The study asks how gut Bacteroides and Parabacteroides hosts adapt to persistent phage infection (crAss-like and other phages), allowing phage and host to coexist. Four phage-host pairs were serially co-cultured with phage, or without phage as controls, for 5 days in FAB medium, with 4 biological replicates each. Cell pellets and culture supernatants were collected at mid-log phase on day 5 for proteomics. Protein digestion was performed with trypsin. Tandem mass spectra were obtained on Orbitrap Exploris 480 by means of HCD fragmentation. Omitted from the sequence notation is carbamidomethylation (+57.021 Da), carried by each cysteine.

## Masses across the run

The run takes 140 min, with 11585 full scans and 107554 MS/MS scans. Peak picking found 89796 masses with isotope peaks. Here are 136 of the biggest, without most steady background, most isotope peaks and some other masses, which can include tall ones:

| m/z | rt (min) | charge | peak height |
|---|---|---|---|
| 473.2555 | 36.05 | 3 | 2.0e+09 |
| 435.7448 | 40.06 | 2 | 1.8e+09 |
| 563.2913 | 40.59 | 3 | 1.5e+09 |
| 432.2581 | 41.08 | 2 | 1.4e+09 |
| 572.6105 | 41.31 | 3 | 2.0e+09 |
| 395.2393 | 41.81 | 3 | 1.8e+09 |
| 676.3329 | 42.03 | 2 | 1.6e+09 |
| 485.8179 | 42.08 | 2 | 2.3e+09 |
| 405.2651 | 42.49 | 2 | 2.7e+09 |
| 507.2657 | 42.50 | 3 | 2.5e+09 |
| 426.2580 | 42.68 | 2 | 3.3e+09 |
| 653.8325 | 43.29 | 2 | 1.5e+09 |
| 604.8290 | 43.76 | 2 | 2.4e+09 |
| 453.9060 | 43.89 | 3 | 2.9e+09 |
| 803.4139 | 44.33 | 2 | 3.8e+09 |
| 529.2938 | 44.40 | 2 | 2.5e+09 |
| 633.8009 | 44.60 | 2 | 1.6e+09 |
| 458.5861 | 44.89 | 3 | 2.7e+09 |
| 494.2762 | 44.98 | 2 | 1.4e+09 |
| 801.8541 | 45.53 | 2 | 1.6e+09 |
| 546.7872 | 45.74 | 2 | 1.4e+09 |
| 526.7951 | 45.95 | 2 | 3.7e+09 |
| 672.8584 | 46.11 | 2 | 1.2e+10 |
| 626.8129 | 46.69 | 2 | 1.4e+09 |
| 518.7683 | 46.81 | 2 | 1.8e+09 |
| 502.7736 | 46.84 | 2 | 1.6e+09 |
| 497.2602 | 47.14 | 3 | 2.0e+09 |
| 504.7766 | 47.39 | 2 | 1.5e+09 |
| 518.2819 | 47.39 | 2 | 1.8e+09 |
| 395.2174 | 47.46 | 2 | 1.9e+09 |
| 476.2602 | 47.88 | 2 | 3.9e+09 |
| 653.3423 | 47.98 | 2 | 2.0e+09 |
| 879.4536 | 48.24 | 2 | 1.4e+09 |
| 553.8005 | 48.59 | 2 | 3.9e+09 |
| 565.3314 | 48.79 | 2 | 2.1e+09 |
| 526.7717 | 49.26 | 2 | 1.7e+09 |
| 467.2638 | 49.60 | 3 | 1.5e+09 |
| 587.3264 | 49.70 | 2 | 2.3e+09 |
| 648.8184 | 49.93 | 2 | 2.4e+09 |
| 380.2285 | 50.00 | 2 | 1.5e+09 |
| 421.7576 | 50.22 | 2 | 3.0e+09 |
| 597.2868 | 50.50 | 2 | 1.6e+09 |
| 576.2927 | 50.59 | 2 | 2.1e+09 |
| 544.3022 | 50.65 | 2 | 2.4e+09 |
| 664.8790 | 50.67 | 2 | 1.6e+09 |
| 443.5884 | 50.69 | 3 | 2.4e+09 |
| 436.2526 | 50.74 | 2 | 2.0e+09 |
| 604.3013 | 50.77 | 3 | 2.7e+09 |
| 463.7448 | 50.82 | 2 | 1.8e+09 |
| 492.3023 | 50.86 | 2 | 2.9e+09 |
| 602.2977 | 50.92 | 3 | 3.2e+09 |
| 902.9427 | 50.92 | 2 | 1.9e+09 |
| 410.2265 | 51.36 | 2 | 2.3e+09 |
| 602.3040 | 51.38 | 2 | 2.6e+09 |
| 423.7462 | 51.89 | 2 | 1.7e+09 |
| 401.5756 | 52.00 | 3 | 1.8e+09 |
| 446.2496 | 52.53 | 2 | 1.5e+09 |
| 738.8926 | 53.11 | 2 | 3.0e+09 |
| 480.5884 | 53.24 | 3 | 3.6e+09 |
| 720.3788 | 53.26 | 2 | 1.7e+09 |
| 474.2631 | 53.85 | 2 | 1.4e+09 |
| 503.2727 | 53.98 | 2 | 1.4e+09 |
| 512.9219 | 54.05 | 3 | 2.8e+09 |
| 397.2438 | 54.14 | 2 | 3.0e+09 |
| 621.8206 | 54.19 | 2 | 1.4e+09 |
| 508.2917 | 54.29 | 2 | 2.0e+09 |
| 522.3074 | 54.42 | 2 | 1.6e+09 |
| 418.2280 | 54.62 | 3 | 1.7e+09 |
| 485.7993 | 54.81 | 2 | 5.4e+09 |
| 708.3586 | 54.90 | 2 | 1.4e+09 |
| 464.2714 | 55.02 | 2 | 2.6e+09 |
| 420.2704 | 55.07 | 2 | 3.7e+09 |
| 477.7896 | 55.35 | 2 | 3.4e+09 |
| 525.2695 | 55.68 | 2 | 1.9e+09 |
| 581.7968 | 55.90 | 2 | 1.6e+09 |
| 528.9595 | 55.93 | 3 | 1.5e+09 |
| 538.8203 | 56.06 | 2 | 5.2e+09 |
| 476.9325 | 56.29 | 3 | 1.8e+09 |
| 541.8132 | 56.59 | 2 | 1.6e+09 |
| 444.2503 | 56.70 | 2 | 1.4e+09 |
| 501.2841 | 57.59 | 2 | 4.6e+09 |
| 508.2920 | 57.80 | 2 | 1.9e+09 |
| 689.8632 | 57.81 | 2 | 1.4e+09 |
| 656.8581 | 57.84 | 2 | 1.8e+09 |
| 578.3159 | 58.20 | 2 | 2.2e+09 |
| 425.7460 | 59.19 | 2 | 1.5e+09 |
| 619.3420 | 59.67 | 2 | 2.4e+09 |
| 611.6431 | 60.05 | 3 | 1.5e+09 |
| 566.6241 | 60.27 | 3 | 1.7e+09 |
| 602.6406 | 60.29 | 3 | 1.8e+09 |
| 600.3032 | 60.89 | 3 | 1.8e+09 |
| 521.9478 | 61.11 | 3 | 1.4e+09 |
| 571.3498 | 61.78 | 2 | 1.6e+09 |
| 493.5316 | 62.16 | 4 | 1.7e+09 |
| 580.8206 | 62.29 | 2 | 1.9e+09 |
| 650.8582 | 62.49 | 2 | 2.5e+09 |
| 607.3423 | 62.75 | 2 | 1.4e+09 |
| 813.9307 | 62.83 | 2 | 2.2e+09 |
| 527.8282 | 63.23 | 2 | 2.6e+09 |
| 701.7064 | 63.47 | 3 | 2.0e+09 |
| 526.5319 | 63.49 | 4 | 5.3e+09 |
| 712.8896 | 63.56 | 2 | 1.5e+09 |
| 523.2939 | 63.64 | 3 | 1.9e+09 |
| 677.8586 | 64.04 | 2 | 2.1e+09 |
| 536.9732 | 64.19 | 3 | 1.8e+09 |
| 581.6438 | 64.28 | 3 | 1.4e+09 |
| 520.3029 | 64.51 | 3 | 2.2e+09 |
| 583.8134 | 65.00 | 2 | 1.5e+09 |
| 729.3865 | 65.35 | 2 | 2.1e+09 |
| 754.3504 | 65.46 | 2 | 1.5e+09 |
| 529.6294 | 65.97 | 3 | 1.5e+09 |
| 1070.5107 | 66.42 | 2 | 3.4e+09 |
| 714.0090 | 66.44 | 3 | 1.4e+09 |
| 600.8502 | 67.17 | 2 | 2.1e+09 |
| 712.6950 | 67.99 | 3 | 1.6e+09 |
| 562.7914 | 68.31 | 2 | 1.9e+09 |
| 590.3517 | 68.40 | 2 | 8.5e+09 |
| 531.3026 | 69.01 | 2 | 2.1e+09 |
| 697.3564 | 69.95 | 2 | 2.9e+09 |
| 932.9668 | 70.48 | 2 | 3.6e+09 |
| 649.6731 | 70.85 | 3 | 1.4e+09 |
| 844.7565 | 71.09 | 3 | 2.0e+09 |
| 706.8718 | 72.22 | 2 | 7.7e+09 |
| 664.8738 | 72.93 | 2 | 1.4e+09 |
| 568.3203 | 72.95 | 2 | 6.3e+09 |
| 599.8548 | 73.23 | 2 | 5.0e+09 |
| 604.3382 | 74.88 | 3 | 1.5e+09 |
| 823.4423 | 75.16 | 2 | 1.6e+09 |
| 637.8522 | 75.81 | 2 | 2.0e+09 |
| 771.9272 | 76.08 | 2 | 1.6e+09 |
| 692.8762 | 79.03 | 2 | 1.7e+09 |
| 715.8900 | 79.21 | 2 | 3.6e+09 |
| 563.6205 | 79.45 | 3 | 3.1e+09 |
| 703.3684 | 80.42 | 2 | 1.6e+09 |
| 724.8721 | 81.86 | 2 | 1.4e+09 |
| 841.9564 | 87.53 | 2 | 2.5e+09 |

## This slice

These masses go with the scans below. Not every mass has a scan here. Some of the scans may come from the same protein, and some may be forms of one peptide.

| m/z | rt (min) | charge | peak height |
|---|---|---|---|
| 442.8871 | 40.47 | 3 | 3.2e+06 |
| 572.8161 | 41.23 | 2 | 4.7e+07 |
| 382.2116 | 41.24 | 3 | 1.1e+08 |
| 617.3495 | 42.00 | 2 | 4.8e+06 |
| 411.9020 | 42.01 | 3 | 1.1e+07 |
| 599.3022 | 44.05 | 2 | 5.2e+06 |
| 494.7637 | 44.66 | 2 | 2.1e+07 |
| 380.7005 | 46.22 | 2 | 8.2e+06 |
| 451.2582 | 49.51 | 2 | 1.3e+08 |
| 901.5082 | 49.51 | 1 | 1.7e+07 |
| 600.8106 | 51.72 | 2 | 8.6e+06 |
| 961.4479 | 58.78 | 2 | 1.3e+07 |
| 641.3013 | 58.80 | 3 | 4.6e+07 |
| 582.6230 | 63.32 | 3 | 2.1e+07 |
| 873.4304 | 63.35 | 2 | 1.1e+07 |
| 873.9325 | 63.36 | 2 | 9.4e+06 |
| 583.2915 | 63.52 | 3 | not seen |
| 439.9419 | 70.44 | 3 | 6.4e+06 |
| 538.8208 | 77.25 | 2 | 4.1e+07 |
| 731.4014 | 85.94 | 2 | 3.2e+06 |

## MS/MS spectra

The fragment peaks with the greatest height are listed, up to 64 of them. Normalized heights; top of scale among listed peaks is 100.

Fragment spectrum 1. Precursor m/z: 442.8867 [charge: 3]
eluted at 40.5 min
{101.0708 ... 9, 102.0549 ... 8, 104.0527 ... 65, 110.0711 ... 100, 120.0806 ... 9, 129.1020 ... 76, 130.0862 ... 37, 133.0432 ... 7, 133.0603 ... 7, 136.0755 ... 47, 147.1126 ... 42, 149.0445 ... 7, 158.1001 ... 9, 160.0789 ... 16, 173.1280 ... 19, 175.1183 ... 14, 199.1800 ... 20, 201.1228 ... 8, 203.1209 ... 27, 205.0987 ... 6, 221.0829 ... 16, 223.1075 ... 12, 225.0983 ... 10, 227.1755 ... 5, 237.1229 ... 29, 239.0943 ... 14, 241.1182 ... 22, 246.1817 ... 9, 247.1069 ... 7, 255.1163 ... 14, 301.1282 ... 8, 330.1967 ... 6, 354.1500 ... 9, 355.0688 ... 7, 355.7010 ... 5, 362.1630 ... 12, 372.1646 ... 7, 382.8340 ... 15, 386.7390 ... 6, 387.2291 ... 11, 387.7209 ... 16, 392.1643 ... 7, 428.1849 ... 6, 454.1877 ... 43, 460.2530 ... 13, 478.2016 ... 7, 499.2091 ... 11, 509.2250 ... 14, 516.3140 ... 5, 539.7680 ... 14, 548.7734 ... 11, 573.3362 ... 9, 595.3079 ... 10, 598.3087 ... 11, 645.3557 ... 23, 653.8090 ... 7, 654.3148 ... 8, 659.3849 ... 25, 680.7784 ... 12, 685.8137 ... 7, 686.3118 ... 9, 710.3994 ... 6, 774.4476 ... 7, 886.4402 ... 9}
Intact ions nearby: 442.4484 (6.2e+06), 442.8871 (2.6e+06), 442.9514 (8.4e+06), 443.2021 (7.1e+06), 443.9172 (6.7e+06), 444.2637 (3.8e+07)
Fragment annotation: 175.12 y1 | 460.25 y4 | 573.34 y5 | 710.40 y6 | 355.70 y6++ | 548.77 y9++ | 598.31 y10++ | 539.77 y9-H2O++ | 203.12 a2 | 101.07 Q immonium | 102.05 E immonium | 104.05 M immonium | 110.07 H immonium
Proposed sequence: MVEEQHIVADR
Confidence in the match: firm
Source protein: PAP2 family protein (DWW10_12390, A0A3E4L2A1, Bacteroides intestinalis)

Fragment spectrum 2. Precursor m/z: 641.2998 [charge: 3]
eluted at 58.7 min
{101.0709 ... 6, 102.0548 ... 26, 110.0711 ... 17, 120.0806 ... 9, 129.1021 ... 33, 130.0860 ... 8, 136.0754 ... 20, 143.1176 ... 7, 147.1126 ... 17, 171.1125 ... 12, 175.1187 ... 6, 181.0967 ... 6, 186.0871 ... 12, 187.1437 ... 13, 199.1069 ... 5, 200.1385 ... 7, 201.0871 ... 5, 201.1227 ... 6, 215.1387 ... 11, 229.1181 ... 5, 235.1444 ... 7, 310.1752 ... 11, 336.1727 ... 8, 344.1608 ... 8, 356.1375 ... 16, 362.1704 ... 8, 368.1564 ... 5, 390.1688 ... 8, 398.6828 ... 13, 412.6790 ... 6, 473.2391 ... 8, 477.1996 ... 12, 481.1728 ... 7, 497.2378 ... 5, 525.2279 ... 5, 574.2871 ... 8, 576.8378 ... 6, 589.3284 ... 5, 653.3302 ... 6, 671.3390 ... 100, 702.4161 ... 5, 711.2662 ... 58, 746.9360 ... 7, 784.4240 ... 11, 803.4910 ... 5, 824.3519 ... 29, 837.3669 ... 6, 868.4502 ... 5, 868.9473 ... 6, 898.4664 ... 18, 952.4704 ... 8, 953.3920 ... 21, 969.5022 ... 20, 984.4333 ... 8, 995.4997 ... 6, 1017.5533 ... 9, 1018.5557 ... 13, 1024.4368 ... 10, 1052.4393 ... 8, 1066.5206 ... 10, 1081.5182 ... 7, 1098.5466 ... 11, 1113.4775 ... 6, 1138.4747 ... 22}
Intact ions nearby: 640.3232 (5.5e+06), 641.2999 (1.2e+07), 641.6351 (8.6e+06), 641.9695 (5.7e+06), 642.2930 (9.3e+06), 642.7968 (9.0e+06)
Fragment annotation: 147.11 y1 | 310.18 y2 | 473.24 y3 | 574.29 y4 | 671.34 y5 | 336.17 y5++ | 784.42 y6 | 898.47 y7 | 969.50 y8 | 1098.55 y9 | 368.16 b3 | 711.27 b7 | 356.14 b7++ | 824.35 b8 | 412.68 b8++ | 953.39 b9 | 477.20 b9++ | 1024.44 b10 | 1138.47 b11 | 129.10 y1-H2O | 130.09 y1-NH3 | 653.33 y5-H2O | 952.47 y8-NH3 | 1081.52 y9-NH3 | 171.11 PT-CO internal | 181.10 PT-H2O internal | 186.09 AN internal | 199.11 PT internal | 201.09 EA internal | 201.12 DL-CO internal | 229.12 DL internal | 344.16 PTY-H2O internal | 362.17 PTY internal | 102.05 E immonium | 110.07 H immonium | 136.08 Y immonium
Proposed sequence: TEHGGNDLEANIPTYYK
Confidence in the match: firm
Source protein: SusC/RagA family TonB-linked outer membrane protein (DWX27_19520, A0A415N0U0, Bacteroides intestinalis)

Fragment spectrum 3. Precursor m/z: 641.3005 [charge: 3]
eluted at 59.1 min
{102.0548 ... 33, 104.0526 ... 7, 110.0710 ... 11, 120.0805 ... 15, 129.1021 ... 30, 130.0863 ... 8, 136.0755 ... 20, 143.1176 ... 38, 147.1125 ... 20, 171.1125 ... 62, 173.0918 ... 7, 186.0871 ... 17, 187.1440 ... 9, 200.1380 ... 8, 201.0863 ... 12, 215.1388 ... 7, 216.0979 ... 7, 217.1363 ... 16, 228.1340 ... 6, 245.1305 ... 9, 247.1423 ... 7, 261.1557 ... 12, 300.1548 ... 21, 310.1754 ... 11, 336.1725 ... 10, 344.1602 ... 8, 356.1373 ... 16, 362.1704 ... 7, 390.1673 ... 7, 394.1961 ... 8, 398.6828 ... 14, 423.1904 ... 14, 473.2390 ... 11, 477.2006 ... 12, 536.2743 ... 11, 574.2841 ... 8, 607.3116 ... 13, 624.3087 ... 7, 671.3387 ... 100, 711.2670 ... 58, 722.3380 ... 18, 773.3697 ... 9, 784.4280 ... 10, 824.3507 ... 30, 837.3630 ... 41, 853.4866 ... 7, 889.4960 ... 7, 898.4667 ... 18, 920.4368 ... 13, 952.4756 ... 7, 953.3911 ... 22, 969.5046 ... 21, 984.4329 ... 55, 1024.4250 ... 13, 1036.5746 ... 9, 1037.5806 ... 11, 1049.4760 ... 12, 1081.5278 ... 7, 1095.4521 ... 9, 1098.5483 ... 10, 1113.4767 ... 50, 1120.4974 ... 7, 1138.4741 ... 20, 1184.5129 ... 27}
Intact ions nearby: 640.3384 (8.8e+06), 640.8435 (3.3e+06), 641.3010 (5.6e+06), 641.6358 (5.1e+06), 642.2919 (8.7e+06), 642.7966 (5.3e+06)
Same precursor as scan 2 and at about the same time. Recurring here: that scan's y3, y4, y5, y5++, y6, y7, y8 and y9.
Fragment annotation: 147.11 y1 | 310.18 y2 | 473.24 y3 | 574.28 y4 | 671.34 y5 | 336.17 y5++ | 784.43 y6 | 898.47 y7 | 969.50 y8 | 1098.55 y9 | 711.27 b7 | 356.14 b7++ | 824.35 b8 | 953.39 b9 | 477.20 b9++ | 1024.43 b10 | 1138.47 b11 | 129.10 y1-H2O | 130.09 y1-NH3 | 952.48 y8-NH3 | 344.16 PTY-H2O internal | 362.17 PTY internal | 102.05 E immonium | 110.07 H immonium | 136.08 Y immonium
Proposed sequence: TEHGGNDLEANIPTYYK
Confidence in the match: firm
Source protein: SusC/RagA family TonB-linked outer membrane protein (DWX27_19520, A0A415N0U0, Bacteroides intestinalis)
Likely also present: VAEFDDALM[+15.9949]EK/2 at m/z 642.29, with 171.11 b2 | 300.15 b3 | 423.19 y3 | 536.27 y4 | 607.31 y5 | 722.34 y6 | 837.36 y7 | 984.43 y8 | 1113.48 y9 | 1184.51 y10

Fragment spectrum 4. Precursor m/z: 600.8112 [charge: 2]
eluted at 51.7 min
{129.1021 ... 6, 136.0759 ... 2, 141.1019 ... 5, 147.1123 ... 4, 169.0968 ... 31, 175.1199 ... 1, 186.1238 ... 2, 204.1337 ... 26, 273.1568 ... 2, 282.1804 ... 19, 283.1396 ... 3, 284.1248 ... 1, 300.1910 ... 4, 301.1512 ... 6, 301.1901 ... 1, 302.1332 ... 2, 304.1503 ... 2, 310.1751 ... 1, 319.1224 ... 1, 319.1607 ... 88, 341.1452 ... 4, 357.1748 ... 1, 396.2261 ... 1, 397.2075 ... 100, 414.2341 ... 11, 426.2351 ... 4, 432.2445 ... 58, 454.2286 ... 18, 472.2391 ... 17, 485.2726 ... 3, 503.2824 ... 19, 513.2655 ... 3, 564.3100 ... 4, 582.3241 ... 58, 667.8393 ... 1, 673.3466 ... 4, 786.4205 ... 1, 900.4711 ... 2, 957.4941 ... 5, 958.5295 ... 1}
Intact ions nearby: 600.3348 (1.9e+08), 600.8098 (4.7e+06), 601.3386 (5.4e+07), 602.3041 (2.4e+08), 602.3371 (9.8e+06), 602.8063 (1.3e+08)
Fragment annotation: 175.12 y1 | 673.35 y6 | 786.42 y7 | 900.47 y9 | 957.49 y10 | 301.15 b4 | 283.14 b4-H2O | 273.16 a4
Proposed sequence: SGVGGGIAAVCPR
Confidence in the match: good
Source protein: Glutaminase (glsA, A0A6N2TGV9, Bacteroides intestinalis)

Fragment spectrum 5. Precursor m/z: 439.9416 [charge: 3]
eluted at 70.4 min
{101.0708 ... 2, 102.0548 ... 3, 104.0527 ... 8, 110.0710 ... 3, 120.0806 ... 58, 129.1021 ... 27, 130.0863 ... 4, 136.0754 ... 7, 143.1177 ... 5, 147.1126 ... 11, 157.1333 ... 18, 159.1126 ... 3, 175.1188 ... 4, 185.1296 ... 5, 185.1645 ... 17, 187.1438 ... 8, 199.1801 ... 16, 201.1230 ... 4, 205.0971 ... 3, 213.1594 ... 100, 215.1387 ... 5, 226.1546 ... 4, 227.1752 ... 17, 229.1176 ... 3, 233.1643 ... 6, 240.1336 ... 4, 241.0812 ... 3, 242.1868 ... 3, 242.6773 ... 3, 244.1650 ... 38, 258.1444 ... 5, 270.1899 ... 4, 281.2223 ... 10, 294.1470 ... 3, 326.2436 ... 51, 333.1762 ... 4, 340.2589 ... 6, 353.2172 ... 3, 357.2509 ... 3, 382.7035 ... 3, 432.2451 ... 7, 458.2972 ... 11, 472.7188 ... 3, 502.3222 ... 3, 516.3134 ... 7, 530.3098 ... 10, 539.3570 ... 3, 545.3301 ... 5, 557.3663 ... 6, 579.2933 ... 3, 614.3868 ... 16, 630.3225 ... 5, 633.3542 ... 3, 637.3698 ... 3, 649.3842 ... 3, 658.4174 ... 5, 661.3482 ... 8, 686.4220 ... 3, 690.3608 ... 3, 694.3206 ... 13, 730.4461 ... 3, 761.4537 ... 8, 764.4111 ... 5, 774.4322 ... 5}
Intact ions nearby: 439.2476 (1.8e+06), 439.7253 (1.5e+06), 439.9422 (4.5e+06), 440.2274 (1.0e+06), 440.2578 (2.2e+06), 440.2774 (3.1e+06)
Fragment annotation: 147.11 y1 | 244.17 y2 | 357.25 y3 | 458.30 y4 | 614.39 y6 | 242.19 b2 | 557.37 b5 | 761.45 b7 | 129.10 y1-H2O | 130.09 y1-NH3 | 226.15 y2-H2O | 530.31 y10-NH3++ | 539.36 b5-H2O | 686.42 b6-H2O | 240.13 GVT-H2O internal | 258.14 GVT internal | 120.08 F immonium
Proposed sequence: LKTLTFGVTIPK
Confidence in the match: firm
Source protein: SusC/RagA family TonB-linked outer membrane protein (DWX27_19520, A0A415N0U0, Bacteroides intestinalis)

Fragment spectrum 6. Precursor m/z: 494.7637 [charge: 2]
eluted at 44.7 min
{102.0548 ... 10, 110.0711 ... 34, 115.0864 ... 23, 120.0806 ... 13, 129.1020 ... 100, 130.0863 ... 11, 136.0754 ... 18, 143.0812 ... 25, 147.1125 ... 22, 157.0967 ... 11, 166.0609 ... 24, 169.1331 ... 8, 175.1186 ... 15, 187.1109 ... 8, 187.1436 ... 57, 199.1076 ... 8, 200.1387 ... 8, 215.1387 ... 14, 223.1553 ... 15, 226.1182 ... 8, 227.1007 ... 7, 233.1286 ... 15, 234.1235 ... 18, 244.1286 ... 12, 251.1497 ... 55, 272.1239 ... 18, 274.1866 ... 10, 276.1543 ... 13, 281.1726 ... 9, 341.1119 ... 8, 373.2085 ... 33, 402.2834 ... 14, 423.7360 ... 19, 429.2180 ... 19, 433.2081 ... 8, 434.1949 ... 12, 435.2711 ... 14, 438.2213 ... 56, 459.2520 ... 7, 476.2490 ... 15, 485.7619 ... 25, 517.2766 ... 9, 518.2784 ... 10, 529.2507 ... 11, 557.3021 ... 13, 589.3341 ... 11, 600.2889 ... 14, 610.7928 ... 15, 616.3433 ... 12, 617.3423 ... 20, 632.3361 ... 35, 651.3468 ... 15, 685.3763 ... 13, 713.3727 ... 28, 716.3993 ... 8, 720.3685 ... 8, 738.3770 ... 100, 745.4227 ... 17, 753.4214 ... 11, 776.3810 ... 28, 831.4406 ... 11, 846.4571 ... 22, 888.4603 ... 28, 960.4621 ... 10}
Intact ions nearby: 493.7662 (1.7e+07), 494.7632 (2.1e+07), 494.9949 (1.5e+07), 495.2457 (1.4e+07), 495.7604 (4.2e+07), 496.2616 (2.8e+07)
Fragment annotation: 175.12 y1 | 435.27 y3 | 651.35 y5 | 738.38 y6 | 438.22 y7++ | 251.15 b2 | 720.37 y6-H2O | 429.22 y7-H2O++ | 223.16 a2 | 485.76 prec-H2O++ | 110.07 H immonium | 120.08 F immonium
Proposed sequence: LHSTDFIR
Confidence in the match: firm
Source protein: SusC/RagA family TonB-linked outer membrane protein (DWX27_19520, A0A415N0U0, Bacteroides intestinalis)

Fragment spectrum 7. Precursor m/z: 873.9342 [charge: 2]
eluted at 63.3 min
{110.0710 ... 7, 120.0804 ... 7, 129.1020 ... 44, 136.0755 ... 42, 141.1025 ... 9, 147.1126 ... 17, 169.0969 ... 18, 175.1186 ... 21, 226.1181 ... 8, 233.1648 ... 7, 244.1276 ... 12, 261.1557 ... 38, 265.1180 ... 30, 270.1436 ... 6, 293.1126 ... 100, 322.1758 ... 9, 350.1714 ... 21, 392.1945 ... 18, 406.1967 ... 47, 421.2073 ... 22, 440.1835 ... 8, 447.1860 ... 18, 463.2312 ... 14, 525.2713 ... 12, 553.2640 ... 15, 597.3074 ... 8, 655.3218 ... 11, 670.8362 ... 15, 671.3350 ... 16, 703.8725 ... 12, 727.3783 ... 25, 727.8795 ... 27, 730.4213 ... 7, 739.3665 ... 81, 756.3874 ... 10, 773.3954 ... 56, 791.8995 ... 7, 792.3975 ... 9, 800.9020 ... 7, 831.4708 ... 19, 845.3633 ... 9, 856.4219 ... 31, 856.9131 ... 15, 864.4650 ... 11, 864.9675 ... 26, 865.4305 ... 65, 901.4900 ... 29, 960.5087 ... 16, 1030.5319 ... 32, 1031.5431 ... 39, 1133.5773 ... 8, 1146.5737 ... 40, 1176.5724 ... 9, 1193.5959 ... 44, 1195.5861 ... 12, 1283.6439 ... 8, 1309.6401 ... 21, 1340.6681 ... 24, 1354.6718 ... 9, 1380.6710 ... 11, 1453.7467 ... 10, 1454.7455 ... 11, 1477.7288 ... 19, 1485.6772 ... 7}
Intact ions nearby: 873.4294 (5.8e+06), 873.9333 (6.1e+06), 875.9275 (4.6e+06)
Fragment annotation: 147.11 y1 | 261.16 y2 | 392.19 y3 | 463.23 y4 | 773.40 y7 | 901.49 y8 | 1030.53 y9 | 1193.60 y10 | 597.31 y10++ | 1340.67 y11 | 670.84 y11++ | 1453.75 y12 | 727.38 y12++ | 791.90 y13++ | 293.11 b2 | 406.20 b3 | 553.26 b4 | 845.36 b6 | 1354.67 b11 | 129.10 y1-H2O | 244.13 y2-NH3 | 1176.57 y10-NH3 | 265.12 a2 | 525.27 a4 | 421.21 YEK internal | 440.18 FYE internal | 120.08 F immonium | 136.08 Y immonium | 671.34 y11++ isotope | 727.88 y12++ isotope | 792.40 y13++ isotope | 1031.54 y9 isotope | 1454.75 y12 isotope
Proposed sequence: YELFYEKPNVAMNK selected as M+1
Confidence in the match: firm
Source protein: SusC/RagA family TonB-linked outer membrane protein (DWX27_19520, A0A415N0U0, Bacteroides intestinalis)

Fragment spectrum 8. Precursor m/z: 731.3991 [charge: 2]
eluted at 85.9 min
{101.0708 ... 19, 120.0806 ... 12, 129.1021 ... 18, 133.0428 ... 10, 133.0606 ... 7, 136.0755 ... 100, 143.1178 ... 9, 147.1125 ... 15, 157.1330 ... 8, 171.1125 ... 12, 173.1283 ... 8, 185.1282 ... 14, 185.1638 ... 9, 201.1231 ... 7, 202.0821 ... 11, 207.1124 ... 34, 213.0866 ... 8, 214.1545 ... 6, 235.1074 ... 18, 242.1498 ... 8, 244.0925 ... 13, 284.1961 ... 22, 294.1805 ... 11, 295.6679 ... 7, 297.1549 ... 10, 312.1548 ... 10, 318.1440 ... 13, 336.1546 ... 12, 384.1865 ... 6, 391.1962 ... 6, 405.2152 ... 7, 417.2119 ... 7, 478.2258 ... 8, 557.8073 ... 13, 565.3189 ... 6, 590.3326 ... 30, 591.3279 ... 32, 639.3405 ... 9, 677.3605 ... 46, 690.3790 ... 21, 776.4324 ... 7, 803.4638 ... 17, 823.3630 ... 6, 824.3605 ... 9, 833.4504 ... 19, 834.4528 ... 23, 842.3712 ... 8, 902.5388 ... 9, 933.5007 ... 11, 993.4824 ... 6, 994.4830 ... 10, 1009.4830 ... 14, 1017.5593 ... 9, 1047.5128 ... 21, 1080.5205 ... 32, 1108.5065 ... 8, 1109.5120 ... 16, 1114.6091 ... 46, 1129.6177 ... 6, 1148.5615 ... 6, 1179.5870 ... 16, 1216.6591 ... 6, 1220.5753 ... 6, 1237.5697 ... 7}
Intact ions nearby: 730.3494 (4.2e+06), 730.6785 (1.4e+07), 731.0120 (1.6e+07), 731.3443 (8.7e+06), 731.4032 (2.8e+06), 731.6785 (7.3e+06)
Fragment annotation: 391.20 y3 | 478.23 y4 | 690.38 y6 | 803.46 y7 | 902.54 y8 | 1017.56 y9 | 1114.61 y10 | 557.81 y10++ | 639.34 y11++ | 185.13 b2 | 157.13 a2 | 312.15 PDV internal | 136.08 Y immonium
Proposed sequence: LAYPDVIVLSSER
Confidence in the match: firm
Source protein: Glycosyltransferase family 2 protein (DWX27_06055, A0A3E4L0C9, Bacteroides intestinalis)
Likely also present: AYTVENYLQDCGVSPAQFK/3 at m/z 730.68, with 147.11 y1 | 235.11 b2 | 294.18 y2 | 336.15 b3 | 590.33 y5 | 677.36 y6 | 776.43 y7 | 833.45 y8 | 993.48 y9 | 1108.51 y10

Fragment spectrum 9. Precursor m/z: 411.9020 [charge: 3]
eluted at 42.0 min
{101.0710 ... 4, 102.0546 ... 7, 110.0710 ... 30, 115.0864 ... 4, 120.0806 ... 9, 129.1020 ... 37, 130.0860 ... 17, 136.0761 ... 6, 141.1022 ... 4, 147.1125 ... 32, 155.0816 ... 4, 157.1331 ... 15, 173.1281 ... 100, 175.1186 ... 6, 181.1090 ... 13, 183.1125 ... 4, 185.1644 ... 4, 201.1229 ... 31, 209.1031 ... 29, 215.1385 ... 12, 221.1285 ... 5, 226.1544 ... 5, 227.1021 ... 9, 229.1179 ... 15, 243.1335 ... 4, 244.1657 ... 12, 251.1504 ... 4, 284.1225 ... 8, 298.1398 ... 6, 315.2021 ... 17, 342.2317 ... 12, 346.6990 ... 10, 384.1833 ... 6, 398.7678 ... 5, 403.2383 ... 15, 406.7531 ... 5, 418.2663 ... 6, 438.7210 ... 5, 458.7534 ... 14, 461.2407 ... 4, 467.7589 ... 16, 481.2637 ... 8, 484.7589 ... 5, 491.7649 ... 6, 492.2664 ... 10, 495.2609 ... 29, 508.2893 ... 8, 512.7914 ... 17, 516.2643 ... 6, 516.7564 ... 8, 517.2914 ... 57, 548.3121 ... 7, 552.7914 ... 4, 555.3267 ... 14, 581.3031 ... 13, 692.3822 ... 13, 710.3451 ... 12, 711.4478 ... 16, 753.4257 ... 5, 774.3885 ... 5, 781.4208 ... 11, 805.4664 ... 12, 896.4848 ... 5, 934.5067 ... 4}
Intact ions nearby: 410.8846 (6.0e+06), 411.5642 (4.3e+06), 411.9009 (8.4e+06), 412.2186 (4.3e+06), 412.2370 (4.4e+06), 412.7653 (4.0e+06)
Fragment annotation: 147.11 y1 | 418.27 y4 | 555.33 y5 | 692.38 y6 | 346.70 y6++ | 805.47 y7 | 403.24 y7++ | 934.51 y8 | 467.76 y8++ | 517.29 y9++ | 201.12 b2 | 129.10 y1-H2O | 130.09 y1-NH3 | 458.75 y8-H2O++ | 508.29 y9-H2O++ | 183.11 b2-H2O | 173.13 a2 | 215.14 TI internal | 229.12 VE internal | 243.13 EL internal | 251.15 LH internal | 102.05 E immonium | 110.07 H immonium
Proposed sequence: SLVELHHGTIK
Confidence in the match: firm
Source protein: histidine kinase (EAJ06_09090, A0A4Q5HEW0, Bacteroides intestinalis)

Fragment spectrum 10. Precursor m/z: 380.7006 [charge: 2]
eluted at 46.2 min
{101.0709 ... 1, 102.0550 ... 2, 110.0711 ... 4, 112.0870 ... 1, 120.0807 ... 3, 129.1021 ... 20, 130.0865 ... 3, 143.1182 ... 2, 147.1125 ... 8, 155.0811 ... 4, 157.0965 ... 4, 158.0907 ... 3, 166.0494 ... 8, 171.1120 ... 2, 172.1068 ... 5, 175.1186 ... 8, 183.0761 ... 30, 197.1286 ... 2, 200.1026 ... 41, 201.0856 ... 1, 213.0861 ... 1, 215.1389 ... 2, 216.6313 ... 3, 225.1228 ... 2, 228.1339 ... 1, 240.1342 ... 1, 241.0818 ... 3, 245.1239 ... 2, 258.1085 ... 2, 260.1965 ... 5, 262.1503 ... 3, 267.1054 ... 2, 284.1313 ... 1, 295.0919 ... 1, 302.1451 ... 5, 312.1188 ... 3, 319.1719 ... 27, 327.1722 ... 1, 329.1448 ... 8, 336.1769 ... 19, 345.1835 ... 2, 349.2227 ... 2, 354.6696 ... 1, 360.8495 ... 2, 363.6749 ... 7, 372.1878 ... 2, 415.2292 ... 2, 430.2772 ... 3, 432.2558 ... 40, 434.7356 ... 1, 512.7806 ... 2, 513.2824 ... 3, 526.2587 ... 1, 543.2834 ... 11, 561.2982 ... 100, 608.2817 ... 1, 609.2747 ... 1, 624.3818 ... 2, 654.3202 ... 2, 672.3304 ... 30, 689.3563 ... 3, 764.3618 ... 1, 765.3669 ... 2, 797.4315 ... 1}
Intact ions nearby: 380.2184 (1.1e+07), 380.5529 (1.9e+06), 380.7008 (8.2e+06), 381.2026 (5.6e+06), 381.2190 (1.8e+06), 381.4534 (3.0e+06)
Fragment annotation: 175.12 y1 | 432.26 y4 | 216.63 y4++ | 561.30 y5 | 689.36 y6 | 345.18 y6++ | 200.10 b2 | 329.14 b3 | 158.09 y1-NH3 | 415.23 y4-NH3 | 543.28 y5-H2O | 672.33 y6-NH3 | 336.18 y6-H2O++ | 183.08 b2-NH3 | 312.12 b3-NH3 | 172.11 a2 | 372.19 prec-NH3++ | 258.11 QE internal | 101.07 Q immonium | 102.06 E immonium | 112.09 R-NH3 immonium
Proposed sequence: AQEVSAR
Confidence in the match: tentative
Source protein: Multidrug efflux protein (BT_1967, Q8A6B7, Bacteroides thetaiotaomicron), if the peptide is right

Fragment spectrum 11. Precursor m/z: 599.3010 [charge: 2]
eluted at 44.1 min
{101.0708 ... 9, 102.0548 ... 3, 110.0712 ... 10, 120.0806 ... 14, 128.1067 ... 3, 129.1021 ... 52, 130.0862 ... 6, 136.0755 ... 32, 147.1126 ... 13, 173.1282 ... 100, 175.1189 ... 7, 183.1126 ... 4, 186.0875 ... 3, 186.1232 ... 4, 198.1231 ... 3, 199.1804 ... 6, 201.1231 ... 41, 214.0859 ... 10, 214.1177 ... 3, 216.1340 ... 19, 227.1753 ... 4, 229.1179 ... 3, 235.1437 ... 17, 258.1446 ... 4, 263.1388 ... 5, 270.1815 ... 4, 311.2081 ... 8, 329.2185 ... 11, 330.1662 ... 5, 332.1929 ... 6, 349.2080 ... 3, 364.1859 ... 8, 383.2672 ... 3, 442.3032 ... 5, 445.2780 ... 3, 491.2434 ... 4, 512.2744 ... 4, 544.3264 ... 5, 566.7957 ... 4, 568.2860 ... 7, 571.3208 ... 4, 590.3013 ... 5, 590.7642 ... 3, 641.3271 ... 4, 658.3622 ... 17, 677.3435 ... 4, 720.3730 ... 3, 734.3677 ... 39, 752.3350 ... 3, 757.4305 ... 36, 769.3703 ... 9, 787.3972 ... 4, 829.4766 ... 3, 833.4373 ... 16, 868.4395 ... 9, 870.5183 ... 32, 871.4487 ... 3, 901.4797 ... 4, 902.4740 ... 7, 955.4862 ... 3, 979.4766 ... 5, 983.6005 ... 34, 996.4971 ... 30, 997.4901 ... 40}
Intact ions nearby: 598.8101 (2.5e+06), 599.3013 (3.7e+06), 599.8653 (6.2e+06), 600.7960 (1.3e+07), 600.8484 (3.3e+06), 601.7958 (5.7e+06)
Fragment annotation: 147.11 y1 | 349.21 y3 | 512.27 y4 | 769.37 y6 | 868.44 y7 | 997.49 y8 | 201.12 b2 | 330.17 b3 | 129.10 y1-H2O | 130.09 y1-NH3 | 979.48 y8-H2O | 183.11 b2-H2O | 173.13 a2 | 590.30 prec-H2O++ | 101.07 Q immonium | 102.05 E immonium | 136.08 Y immonium
Proposed sequence: TVEVQEYTTK
Confidence in the match: firm
Source protein: histidine kinase (EAJ06_09090, A0A4Q5HEW0, Bacteroides intestinalis)

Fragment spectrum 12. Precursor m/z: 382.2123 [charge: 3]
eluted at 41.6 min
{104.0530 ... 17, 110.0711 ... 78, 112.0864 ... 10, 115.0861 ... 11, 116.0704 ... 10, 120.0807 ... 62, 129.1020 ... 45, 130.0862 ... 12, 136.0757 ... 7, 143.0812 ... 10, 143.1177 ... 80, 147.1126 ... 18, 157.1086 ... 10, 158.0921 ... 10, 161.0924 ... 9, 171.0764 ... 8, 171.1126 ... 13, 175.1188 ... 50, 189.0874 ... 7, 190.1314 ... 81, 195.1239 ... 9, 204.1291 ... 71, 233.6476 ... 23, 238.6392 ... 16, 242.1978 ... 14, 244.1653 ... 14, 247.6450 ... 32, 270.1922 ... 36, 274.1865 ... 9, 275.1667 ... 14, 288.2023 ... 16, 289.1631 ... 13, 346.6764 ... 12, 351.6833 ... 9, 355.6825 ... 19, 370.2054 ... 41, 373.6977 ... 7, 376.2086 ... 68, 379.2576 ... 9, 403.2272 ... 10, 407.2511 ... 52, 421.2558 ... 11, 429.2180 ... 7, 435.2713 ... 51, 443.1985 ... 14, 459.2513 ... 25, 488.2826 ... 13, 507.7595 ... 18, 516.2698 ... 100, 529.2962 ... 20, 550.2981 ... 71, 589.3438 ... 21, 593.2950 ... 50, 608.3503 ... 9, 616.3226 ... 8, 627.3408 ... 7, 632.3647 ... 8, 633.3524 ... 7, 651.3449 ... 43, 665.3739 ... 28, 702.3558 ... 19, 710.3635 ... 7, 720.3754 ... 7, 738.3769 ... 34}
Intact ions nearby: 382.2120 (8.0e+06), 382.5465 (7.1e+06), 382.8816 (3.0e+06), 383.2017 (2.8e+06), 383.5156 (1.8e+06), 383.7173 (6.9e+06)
Relative to scan 6, this peptide measures about 156.10 Da heavier. Shared peaks include scan 6's y1, y3, y5 and y6. Shifted by that mass: that scan's b2 to 407.25 (b3 here).
Fragment annotation: 175.12 y1 | 288.20 y2 | 435.27 y3 | 550.30 y4 | 651.34 y5 | 738.38 y6 | 270.19 b2 | 407.25 b3 | 204.13 b3++ | 247.65 b4++ | 710.36 b6 | 355.68 b6++ | 429.22 b7++ | 157.11 y1-H2O | 158.09 y1-NH3 | 195.12 b3-H2O++ | 238.64 b4-H2O++ | 289.16 b5-H2O++ | 346.68 b6-H2O++ | 242.20 a2 | 379.26 a3 | 376.21 prec-H2O+++ | 161.09 ST-CO internal | 171.08 ST-H2O internal | 189.09 ST internal | 110.07 H immonium | 112.09 R-NH3 immonium | 120.08 F immonium
Proposed sequence: RLHSTDFIR
Confidence in the match: firm
Source protein: SusC/RagA family TonB-linked outer membrane protein (DWX27_19520, A0A415N0U0, Bacteroides intestinalis)

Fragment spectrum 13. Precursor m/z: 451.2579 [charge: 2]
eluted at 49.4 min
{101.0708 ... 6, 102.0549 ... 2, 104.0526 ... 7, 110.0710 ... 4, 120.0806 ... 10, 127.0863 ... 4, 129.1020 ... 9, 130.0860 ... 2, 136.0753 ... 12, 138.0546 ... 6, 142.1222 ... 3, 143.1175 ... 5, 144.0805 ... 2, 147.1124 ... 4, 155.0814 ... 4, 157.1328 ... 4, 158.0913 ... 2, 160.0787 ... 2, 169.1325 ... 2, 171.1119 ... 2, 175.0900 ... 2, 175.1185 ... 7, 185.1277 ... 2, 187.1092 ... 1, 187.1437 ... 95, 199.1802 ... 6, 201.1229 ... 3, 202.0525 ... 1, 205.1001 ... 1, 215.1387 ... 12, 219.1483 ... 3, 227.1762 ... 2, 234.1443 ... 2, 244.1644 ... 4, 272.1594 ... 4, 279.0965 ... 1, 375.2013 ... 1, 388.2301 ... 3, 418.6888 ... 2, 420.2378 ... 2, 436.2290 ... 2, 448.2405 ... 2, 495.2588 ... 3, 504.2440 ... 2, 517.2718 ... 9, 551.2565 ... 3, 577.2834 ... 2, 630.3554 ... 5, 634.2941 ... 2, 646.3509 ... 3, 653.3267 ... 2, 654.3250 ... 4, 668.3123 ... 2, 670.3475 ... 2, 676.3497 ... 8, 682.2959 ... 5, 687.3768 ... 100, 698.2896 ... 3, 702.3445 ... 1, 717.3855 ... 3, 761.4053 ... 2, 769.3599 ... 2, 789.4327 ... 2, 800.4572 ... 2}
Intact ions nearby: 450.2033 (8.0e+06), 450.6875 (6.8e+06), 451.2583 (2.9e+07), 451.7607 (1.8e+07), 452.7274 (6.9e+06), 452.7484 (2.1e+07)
Fragment annotation: 175.12 y1 | 388.23 y3 | 517.27 y4 | 630.36 y5 | 687.38 y6 | 800.46 y7 | 215.14 b2 | 272.16 b3 | 158.09 y1-NH3 | 670.35 y6-NH3 | 187.14 a2 | 244.16 a3 | 143.12 IG-CO internal | 171.11 IG internal | 102.05 E immonium
Proposed sequence: TIGIENVR
Confidence in the match: firm
Source protein: SusC/RagA family TonB-linked outer membrane protein (DWX27_19520, A0A415N0U0, Bacteroides intestinalis)

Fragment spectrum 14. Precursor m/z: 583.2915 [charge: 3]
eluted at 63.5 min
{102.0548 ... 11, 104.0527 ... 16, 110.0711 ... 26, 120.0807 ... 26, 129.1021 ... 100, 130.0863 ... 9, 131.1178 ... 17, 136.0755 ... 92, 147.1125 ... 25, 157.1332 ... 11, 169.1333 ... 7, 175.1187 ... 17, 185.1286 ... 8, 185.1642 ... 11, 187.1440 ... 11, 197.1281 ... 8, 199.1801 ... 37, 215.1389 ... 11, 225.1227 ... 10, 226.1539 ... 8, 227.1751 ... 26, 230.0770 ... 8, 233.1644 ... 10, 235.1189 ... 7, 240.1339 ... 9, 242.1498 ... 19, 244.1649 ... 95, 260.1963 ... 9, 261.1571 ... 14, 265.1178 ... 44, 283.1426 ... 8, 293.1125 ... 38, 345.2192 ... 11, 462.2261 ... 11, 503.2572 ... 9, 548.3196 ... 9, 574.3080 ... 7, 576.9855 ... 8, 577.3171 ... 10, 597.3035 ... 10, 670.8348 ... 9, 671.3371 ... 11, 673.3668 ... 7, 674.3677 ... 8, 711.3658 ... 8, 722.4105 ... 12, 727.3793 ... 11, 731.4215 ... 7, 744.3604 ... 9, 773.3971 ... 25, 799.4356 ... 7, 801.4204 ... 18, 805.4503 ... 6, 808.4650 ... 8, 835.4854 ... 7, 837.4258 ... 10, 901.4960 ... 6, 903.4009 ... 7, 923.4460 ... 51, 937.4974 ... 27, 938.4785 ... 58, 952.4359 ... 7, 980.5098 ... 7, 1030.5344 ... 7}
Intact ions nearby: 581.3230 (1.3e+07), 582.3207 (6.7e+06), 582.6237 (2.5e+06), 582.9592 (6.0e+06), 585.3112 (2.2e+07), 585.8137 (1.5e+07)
Fragment annotation: 147.11 y1 | 261.16 y2 | 773.40 y7 | 901.50 y8 | 1030.53 y9 | 597.30 y10++ | 670.83 y11++ | 727.38 y12++ | 293.11 b2 | 129.10 y1-H2O | 130.09 y1-NH3 | 265.12 a2 | 102.05 E immonium | 104.05 M immonium | 120.08 F immonium | 136.08 Y immonium | 671.34 y11++ isotope
Proposed sequence: YELFYEKPNVAMNK selected as M+2
Confidence in the match: firm
Source protein: SusC/RagA family TonB-linked outer membrane protein (DWX27_19520, A0A415N0U0, Bacteroides intestinalis)

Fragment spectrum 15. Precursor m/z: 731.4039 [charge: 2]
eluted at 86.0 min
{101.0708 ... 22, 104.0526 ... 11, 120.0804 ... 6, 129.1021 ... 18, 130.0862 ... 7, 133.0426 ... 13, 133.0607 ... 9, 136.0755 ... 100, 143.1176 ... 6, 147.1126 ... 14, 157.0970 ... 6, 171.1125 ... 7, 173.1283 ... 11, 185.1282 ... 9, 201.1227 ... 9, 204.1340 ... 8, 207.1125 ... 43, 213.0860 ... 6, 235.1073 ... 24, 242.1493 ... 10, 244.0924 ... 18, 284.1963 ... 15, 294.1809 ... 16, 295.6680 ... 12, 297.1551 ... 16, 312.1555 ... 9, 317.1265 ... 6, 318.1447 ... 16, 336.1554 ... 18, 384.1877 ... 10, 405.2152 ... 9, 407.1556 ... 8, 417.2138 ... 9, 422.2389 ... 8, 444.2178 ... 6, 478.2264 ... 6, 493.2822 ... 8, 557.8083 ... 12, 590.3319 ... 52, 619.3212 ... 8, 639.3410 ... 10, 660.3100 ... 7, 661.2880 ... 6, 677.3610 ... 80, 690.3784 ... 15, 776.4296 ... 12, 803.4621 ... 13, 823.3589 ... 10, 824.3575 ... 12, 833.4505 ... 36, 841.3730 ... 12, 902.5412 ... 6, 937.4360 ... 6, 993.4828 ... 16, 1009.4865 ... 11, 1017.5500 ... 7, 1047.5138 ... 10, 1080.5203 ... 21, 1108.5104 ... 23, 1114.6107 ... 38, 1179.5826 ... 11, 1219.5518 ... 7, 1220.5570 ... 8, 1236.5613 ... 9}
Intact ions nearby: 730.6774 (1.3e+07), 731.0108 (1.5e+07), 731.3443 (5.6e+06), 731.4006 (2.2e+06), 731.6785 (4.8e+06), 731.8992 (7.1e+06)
The same precursor as scan 8 and at about the same time. The peaks in common include scan 8's b2, y4, y6, y7, y9, y10, y10++ and y11++.
Fragment annotation: 478.23 y4 | 690.38 y6 | 803.46 y7 | 1017.55 y9 | 1114.61 y10 | 557.81 y10++ | 639.34 y11++ | 185.13 b2 | 312.16 PDV internal | 136.08 Y immonium
Proposed sequence: LAYPDVIVLSSER
Confidence in the match: firm
Source protein: Glycosyltransferase family 2 protein (DWX27_06055, A0A3E4L0C9, Bacteroides intestinalis)
Likely also present: AYTVENYLQDCGVSPAQFK/3 at m/z 730.68, with 147.11 y1 | 235.11 b2 | 294.18 y2 | 336.16 b3 | 422.24 y3 | 590.33 y5 | 677.36 y6 | 776.43 y7 | 833.45 y8 | 841.37 b7 | 993.48 y9 | 1108.51 y10 | 1236.56 y11

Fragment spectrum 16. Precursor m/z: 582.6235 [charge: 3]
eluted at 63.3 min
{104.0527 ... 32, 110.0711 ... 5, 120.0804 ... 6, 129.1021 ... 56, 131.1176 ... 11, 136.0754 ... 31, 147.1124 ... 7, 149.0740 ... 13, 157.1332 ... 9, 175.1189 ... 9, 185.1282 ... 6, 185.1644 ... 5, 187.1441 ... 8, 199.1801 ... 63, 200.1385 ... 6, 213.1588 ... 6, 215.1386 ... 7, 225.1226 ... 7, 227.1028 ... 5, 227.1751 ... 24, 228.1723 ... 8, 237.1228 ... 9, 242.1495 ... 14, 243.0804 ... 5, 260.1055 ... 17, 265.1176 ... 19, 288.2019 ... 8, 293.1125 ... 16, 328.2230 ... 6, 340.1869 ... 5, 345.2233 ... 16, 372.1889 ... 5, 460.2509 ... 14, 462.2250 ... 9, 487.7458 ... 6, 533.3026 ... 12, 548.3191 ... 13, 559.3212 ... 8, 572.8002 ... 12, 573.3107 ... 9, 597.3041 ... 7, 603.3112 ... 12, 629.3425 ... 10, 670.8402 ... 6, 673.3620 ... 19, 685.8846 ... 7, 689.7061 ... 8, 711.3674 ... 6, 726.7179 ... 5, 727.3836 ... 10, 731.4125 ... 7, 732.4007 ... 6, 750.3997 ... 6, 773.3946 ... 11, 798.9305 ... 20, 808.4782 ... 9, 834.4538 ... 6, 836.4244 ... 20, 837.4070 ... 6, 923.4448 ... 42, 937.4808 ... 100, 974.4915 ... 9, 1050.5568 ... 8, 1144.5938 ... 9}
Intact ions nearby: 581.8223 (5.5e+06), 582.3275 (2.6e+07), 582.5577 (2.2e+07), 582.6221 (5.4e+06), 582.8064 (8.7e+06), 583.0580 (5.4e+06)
Fragment annotation: 147.11 y1 | 773.39 y7 | 597.30 y10++ | 670.84 y11++ | 727.38 y12++ | 293.11 b2 | 129.10 y1-H2O | 265.12 a2 | 104.05 M immonium | 120.08 F immonium | 136.08 Y immonium
Proposed sequence: YELFYEKPNVAMNK
Confidence in the match: good
Source protein: SusC/RagA family TonB-linked outer membrane protein (DWX27_19520, A0A415N0U0, Bacteroides intestinalis)

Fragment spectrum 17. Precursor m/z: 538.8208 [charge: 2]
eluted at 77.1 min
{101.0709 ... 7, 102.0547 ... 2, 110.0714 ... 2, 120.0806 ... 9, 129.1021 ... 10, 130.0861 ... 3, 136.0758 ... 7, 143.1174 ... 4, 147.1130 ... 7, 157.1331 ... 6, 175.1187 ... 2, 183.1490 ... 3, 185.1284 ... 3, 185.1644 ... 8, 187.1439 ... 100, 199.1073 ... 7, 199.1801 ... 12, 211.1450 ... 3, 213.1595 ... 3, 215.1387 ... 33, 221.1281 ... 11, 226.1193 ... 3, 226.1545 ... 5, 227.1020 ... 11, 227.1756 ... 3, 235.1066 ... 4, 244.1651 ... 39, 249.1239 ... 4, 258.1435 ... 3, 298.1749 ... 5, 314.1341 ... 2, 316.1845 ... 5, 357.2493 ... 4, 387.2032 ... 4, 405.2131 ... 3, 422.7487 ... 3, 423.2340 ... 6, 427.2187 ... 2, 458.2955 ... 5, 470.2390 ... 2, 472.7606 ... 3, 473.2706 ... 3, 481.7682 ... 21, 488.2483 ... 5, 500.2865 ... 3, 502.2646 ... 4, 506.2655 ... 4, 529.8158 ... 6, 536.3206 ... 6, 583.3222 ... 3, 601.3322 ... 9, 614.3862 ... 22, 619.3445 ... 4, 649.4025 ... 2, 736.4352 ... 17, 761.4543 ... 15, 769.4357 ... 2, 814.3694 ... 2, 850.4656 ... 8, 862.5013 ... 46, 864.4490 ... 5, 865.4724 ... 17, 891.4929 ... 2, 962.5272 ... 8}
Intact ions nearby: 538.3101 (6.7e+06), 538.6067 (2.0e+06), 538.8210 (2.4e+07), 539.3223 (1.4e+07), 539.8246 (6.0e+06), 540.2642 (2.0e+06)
Relative to scan 5, this peptide measures about 241.18 Da lighter. The peaks in common include that scan's y1, y2, y3, y4 and y6. Shifted by that mass: scan 5's b5 to 316.18 (b3 here).
Fragment annotation: 147.11 y1 | 244.17 y2 | 357.25 y3 | 458.30 y4 | 614.39 y6 | 761.45 y7 | 862.50 y8 | 215.14 b2 | 316.18 b3 | 619.34 b6 | 129.10 y1-H2O | 130.09 y1-NH3 | 226.15 y2-H2O | 422.75 y8-H2O++ | 298.17 b3-H2O | 502.26 b5-H2O | 601.33 b6-H2O | 187.14 a2 | 529.82 prec-H2O++ | 221.13 TF-CO internal | 249.12 TF internal | 258.14 GVT internal | 405.21 TFGV internal | 120.08 F immonium
Proposed sequence: TLTFGVTIPK
Confidence in the match: firm
Source protein: SusC/RagA family TonB-linked outer membrane protein (DWX27_19520, A0A415N0U0, Bacteroides intestinalis)
Likely also present: IPESIITFR/2 at m/z 538.31, with 175.12 y1 | 211.15 b2 | 423.23 y3 | 427.22 b4 | 536.32 y4 | 649.40 y5 | 736.44 y6 | 865.47 y7 | 962.53 y8

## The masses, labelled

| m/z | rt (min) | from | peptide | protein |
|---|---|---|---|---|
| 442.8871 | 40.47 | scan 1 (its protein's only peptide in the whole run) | MVEEQHIVADR | PAP2 family protein (A0A3E4L2A1) (rests on one peptide) |
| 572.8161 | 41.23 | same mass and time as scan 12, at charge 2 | RLHSTDFIR | SusC/RagA family TonB-linked outer membrane protein (A0A415N0U0) |
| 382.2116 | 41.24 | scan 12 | RLHSTDFIR | SusC/RagA family TonB-linked outer membrane protein (A0A415N0U0) |
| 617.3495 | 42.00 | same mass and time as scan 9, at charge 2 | SLVELHHGTIK | histidine kinase (A0A4Q5HEW0) |
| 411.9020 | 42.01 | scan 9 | SLVELHHGTIK | histidine kinase (A0A4Q5HEW0) |
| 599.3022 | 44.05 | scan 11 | TVEVQEYTTK | histidine kinase (A0A4Q5HEW0) |
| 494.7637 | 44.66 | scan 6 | LHSTDFIR | SusC/RagA family TonB-linked outer membrane protein (A0A415N0U0) |
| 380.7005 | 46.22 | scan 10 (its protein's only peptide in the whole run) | AQEVSAR (only a guess) | Multidrug efflux protein (Q8A6B7), if the peptide is right (rests on one peptide) |
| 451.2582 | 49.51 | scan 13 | TIGIENVR | SusC/RagA family TonB-linked outer membrane protein (A0A415N0U0) |
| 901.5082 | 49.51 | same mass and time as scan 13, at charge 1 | TIGIENVR | SusC/RagA family TonB-linked outer membrane protein (A0A415N0U0) |
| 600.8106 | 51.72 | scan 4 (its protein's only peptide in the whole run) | SGVGGGIAAVCPR | glsA (rests on one peptide) |
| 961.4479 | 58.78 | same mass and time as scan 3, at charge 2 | TEHGGNDLEANIPTYYK | SusC/RagA family TonB-linked outer membrane protein (A0A415N0U0) |
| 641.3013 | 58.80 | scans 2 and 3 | TEHGGNDLEANIPTYYK | SusC/RagA family TonB-linked outer membrane protein (A0A415N0U0) |
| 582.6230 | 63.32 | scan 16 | YELFYEKPNVAMNK | SusC/RagA family TonB-linked outer membrane protein (A0A415N0U0) |
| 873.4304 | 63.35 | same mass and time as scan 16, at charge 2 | YELFYEKPNVAMNK | SusC/RagA family TonB-linked outer membrane protein (A0A415N0U0) |
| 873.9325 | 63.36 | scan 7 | YELFYEKPNVAMNK selected as M+1 | SusC/RagA family TonB-linked outer membrane protein (A0A415N0U0) |
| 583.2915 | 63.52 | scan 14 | YELFYEKPNVAMNK selected as M+2 | SusC/RagA family TonB-linked outer membrane protein (A0A415N0U0) |
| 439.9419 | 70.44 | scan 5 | LKTLTFGVTIPK | SusC/RagA family TonB-linked outer membrane protein (A0A415N0U0) |
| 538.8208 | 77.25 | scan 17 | TLTFGVTIPK | SusC/RagA family TonB-linked outer membrane protein (A0A415N0U0) |
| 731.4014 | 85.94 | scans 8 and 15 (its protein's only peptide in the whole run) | LAYPDVIVLSSER | Glycosyltransferase family 2 protein (A0A3E4L0C9) (rests on one peptide) |

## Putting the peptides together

- Scans 2, 3, 5, 6, 7, 12, 13, 14, 16 and 17: 7 peptides of SusC/RagA family TonB-linked outer membrane protein (DWX27_19520, A0A415N0U0, Bacteroides intestinalis). These scans cover residues 994-1010, 1022-1035, 1041-1061 and 1066-1073 of its 1118 residues.
- Scans 9 and 11: 2 peptides of histidine kinase (EAJ06_09090, A0A4Q5HEW0, Bacteroides intestinalis). These scans cover residues 568-577 and 1031-1041 of its 1369 residues.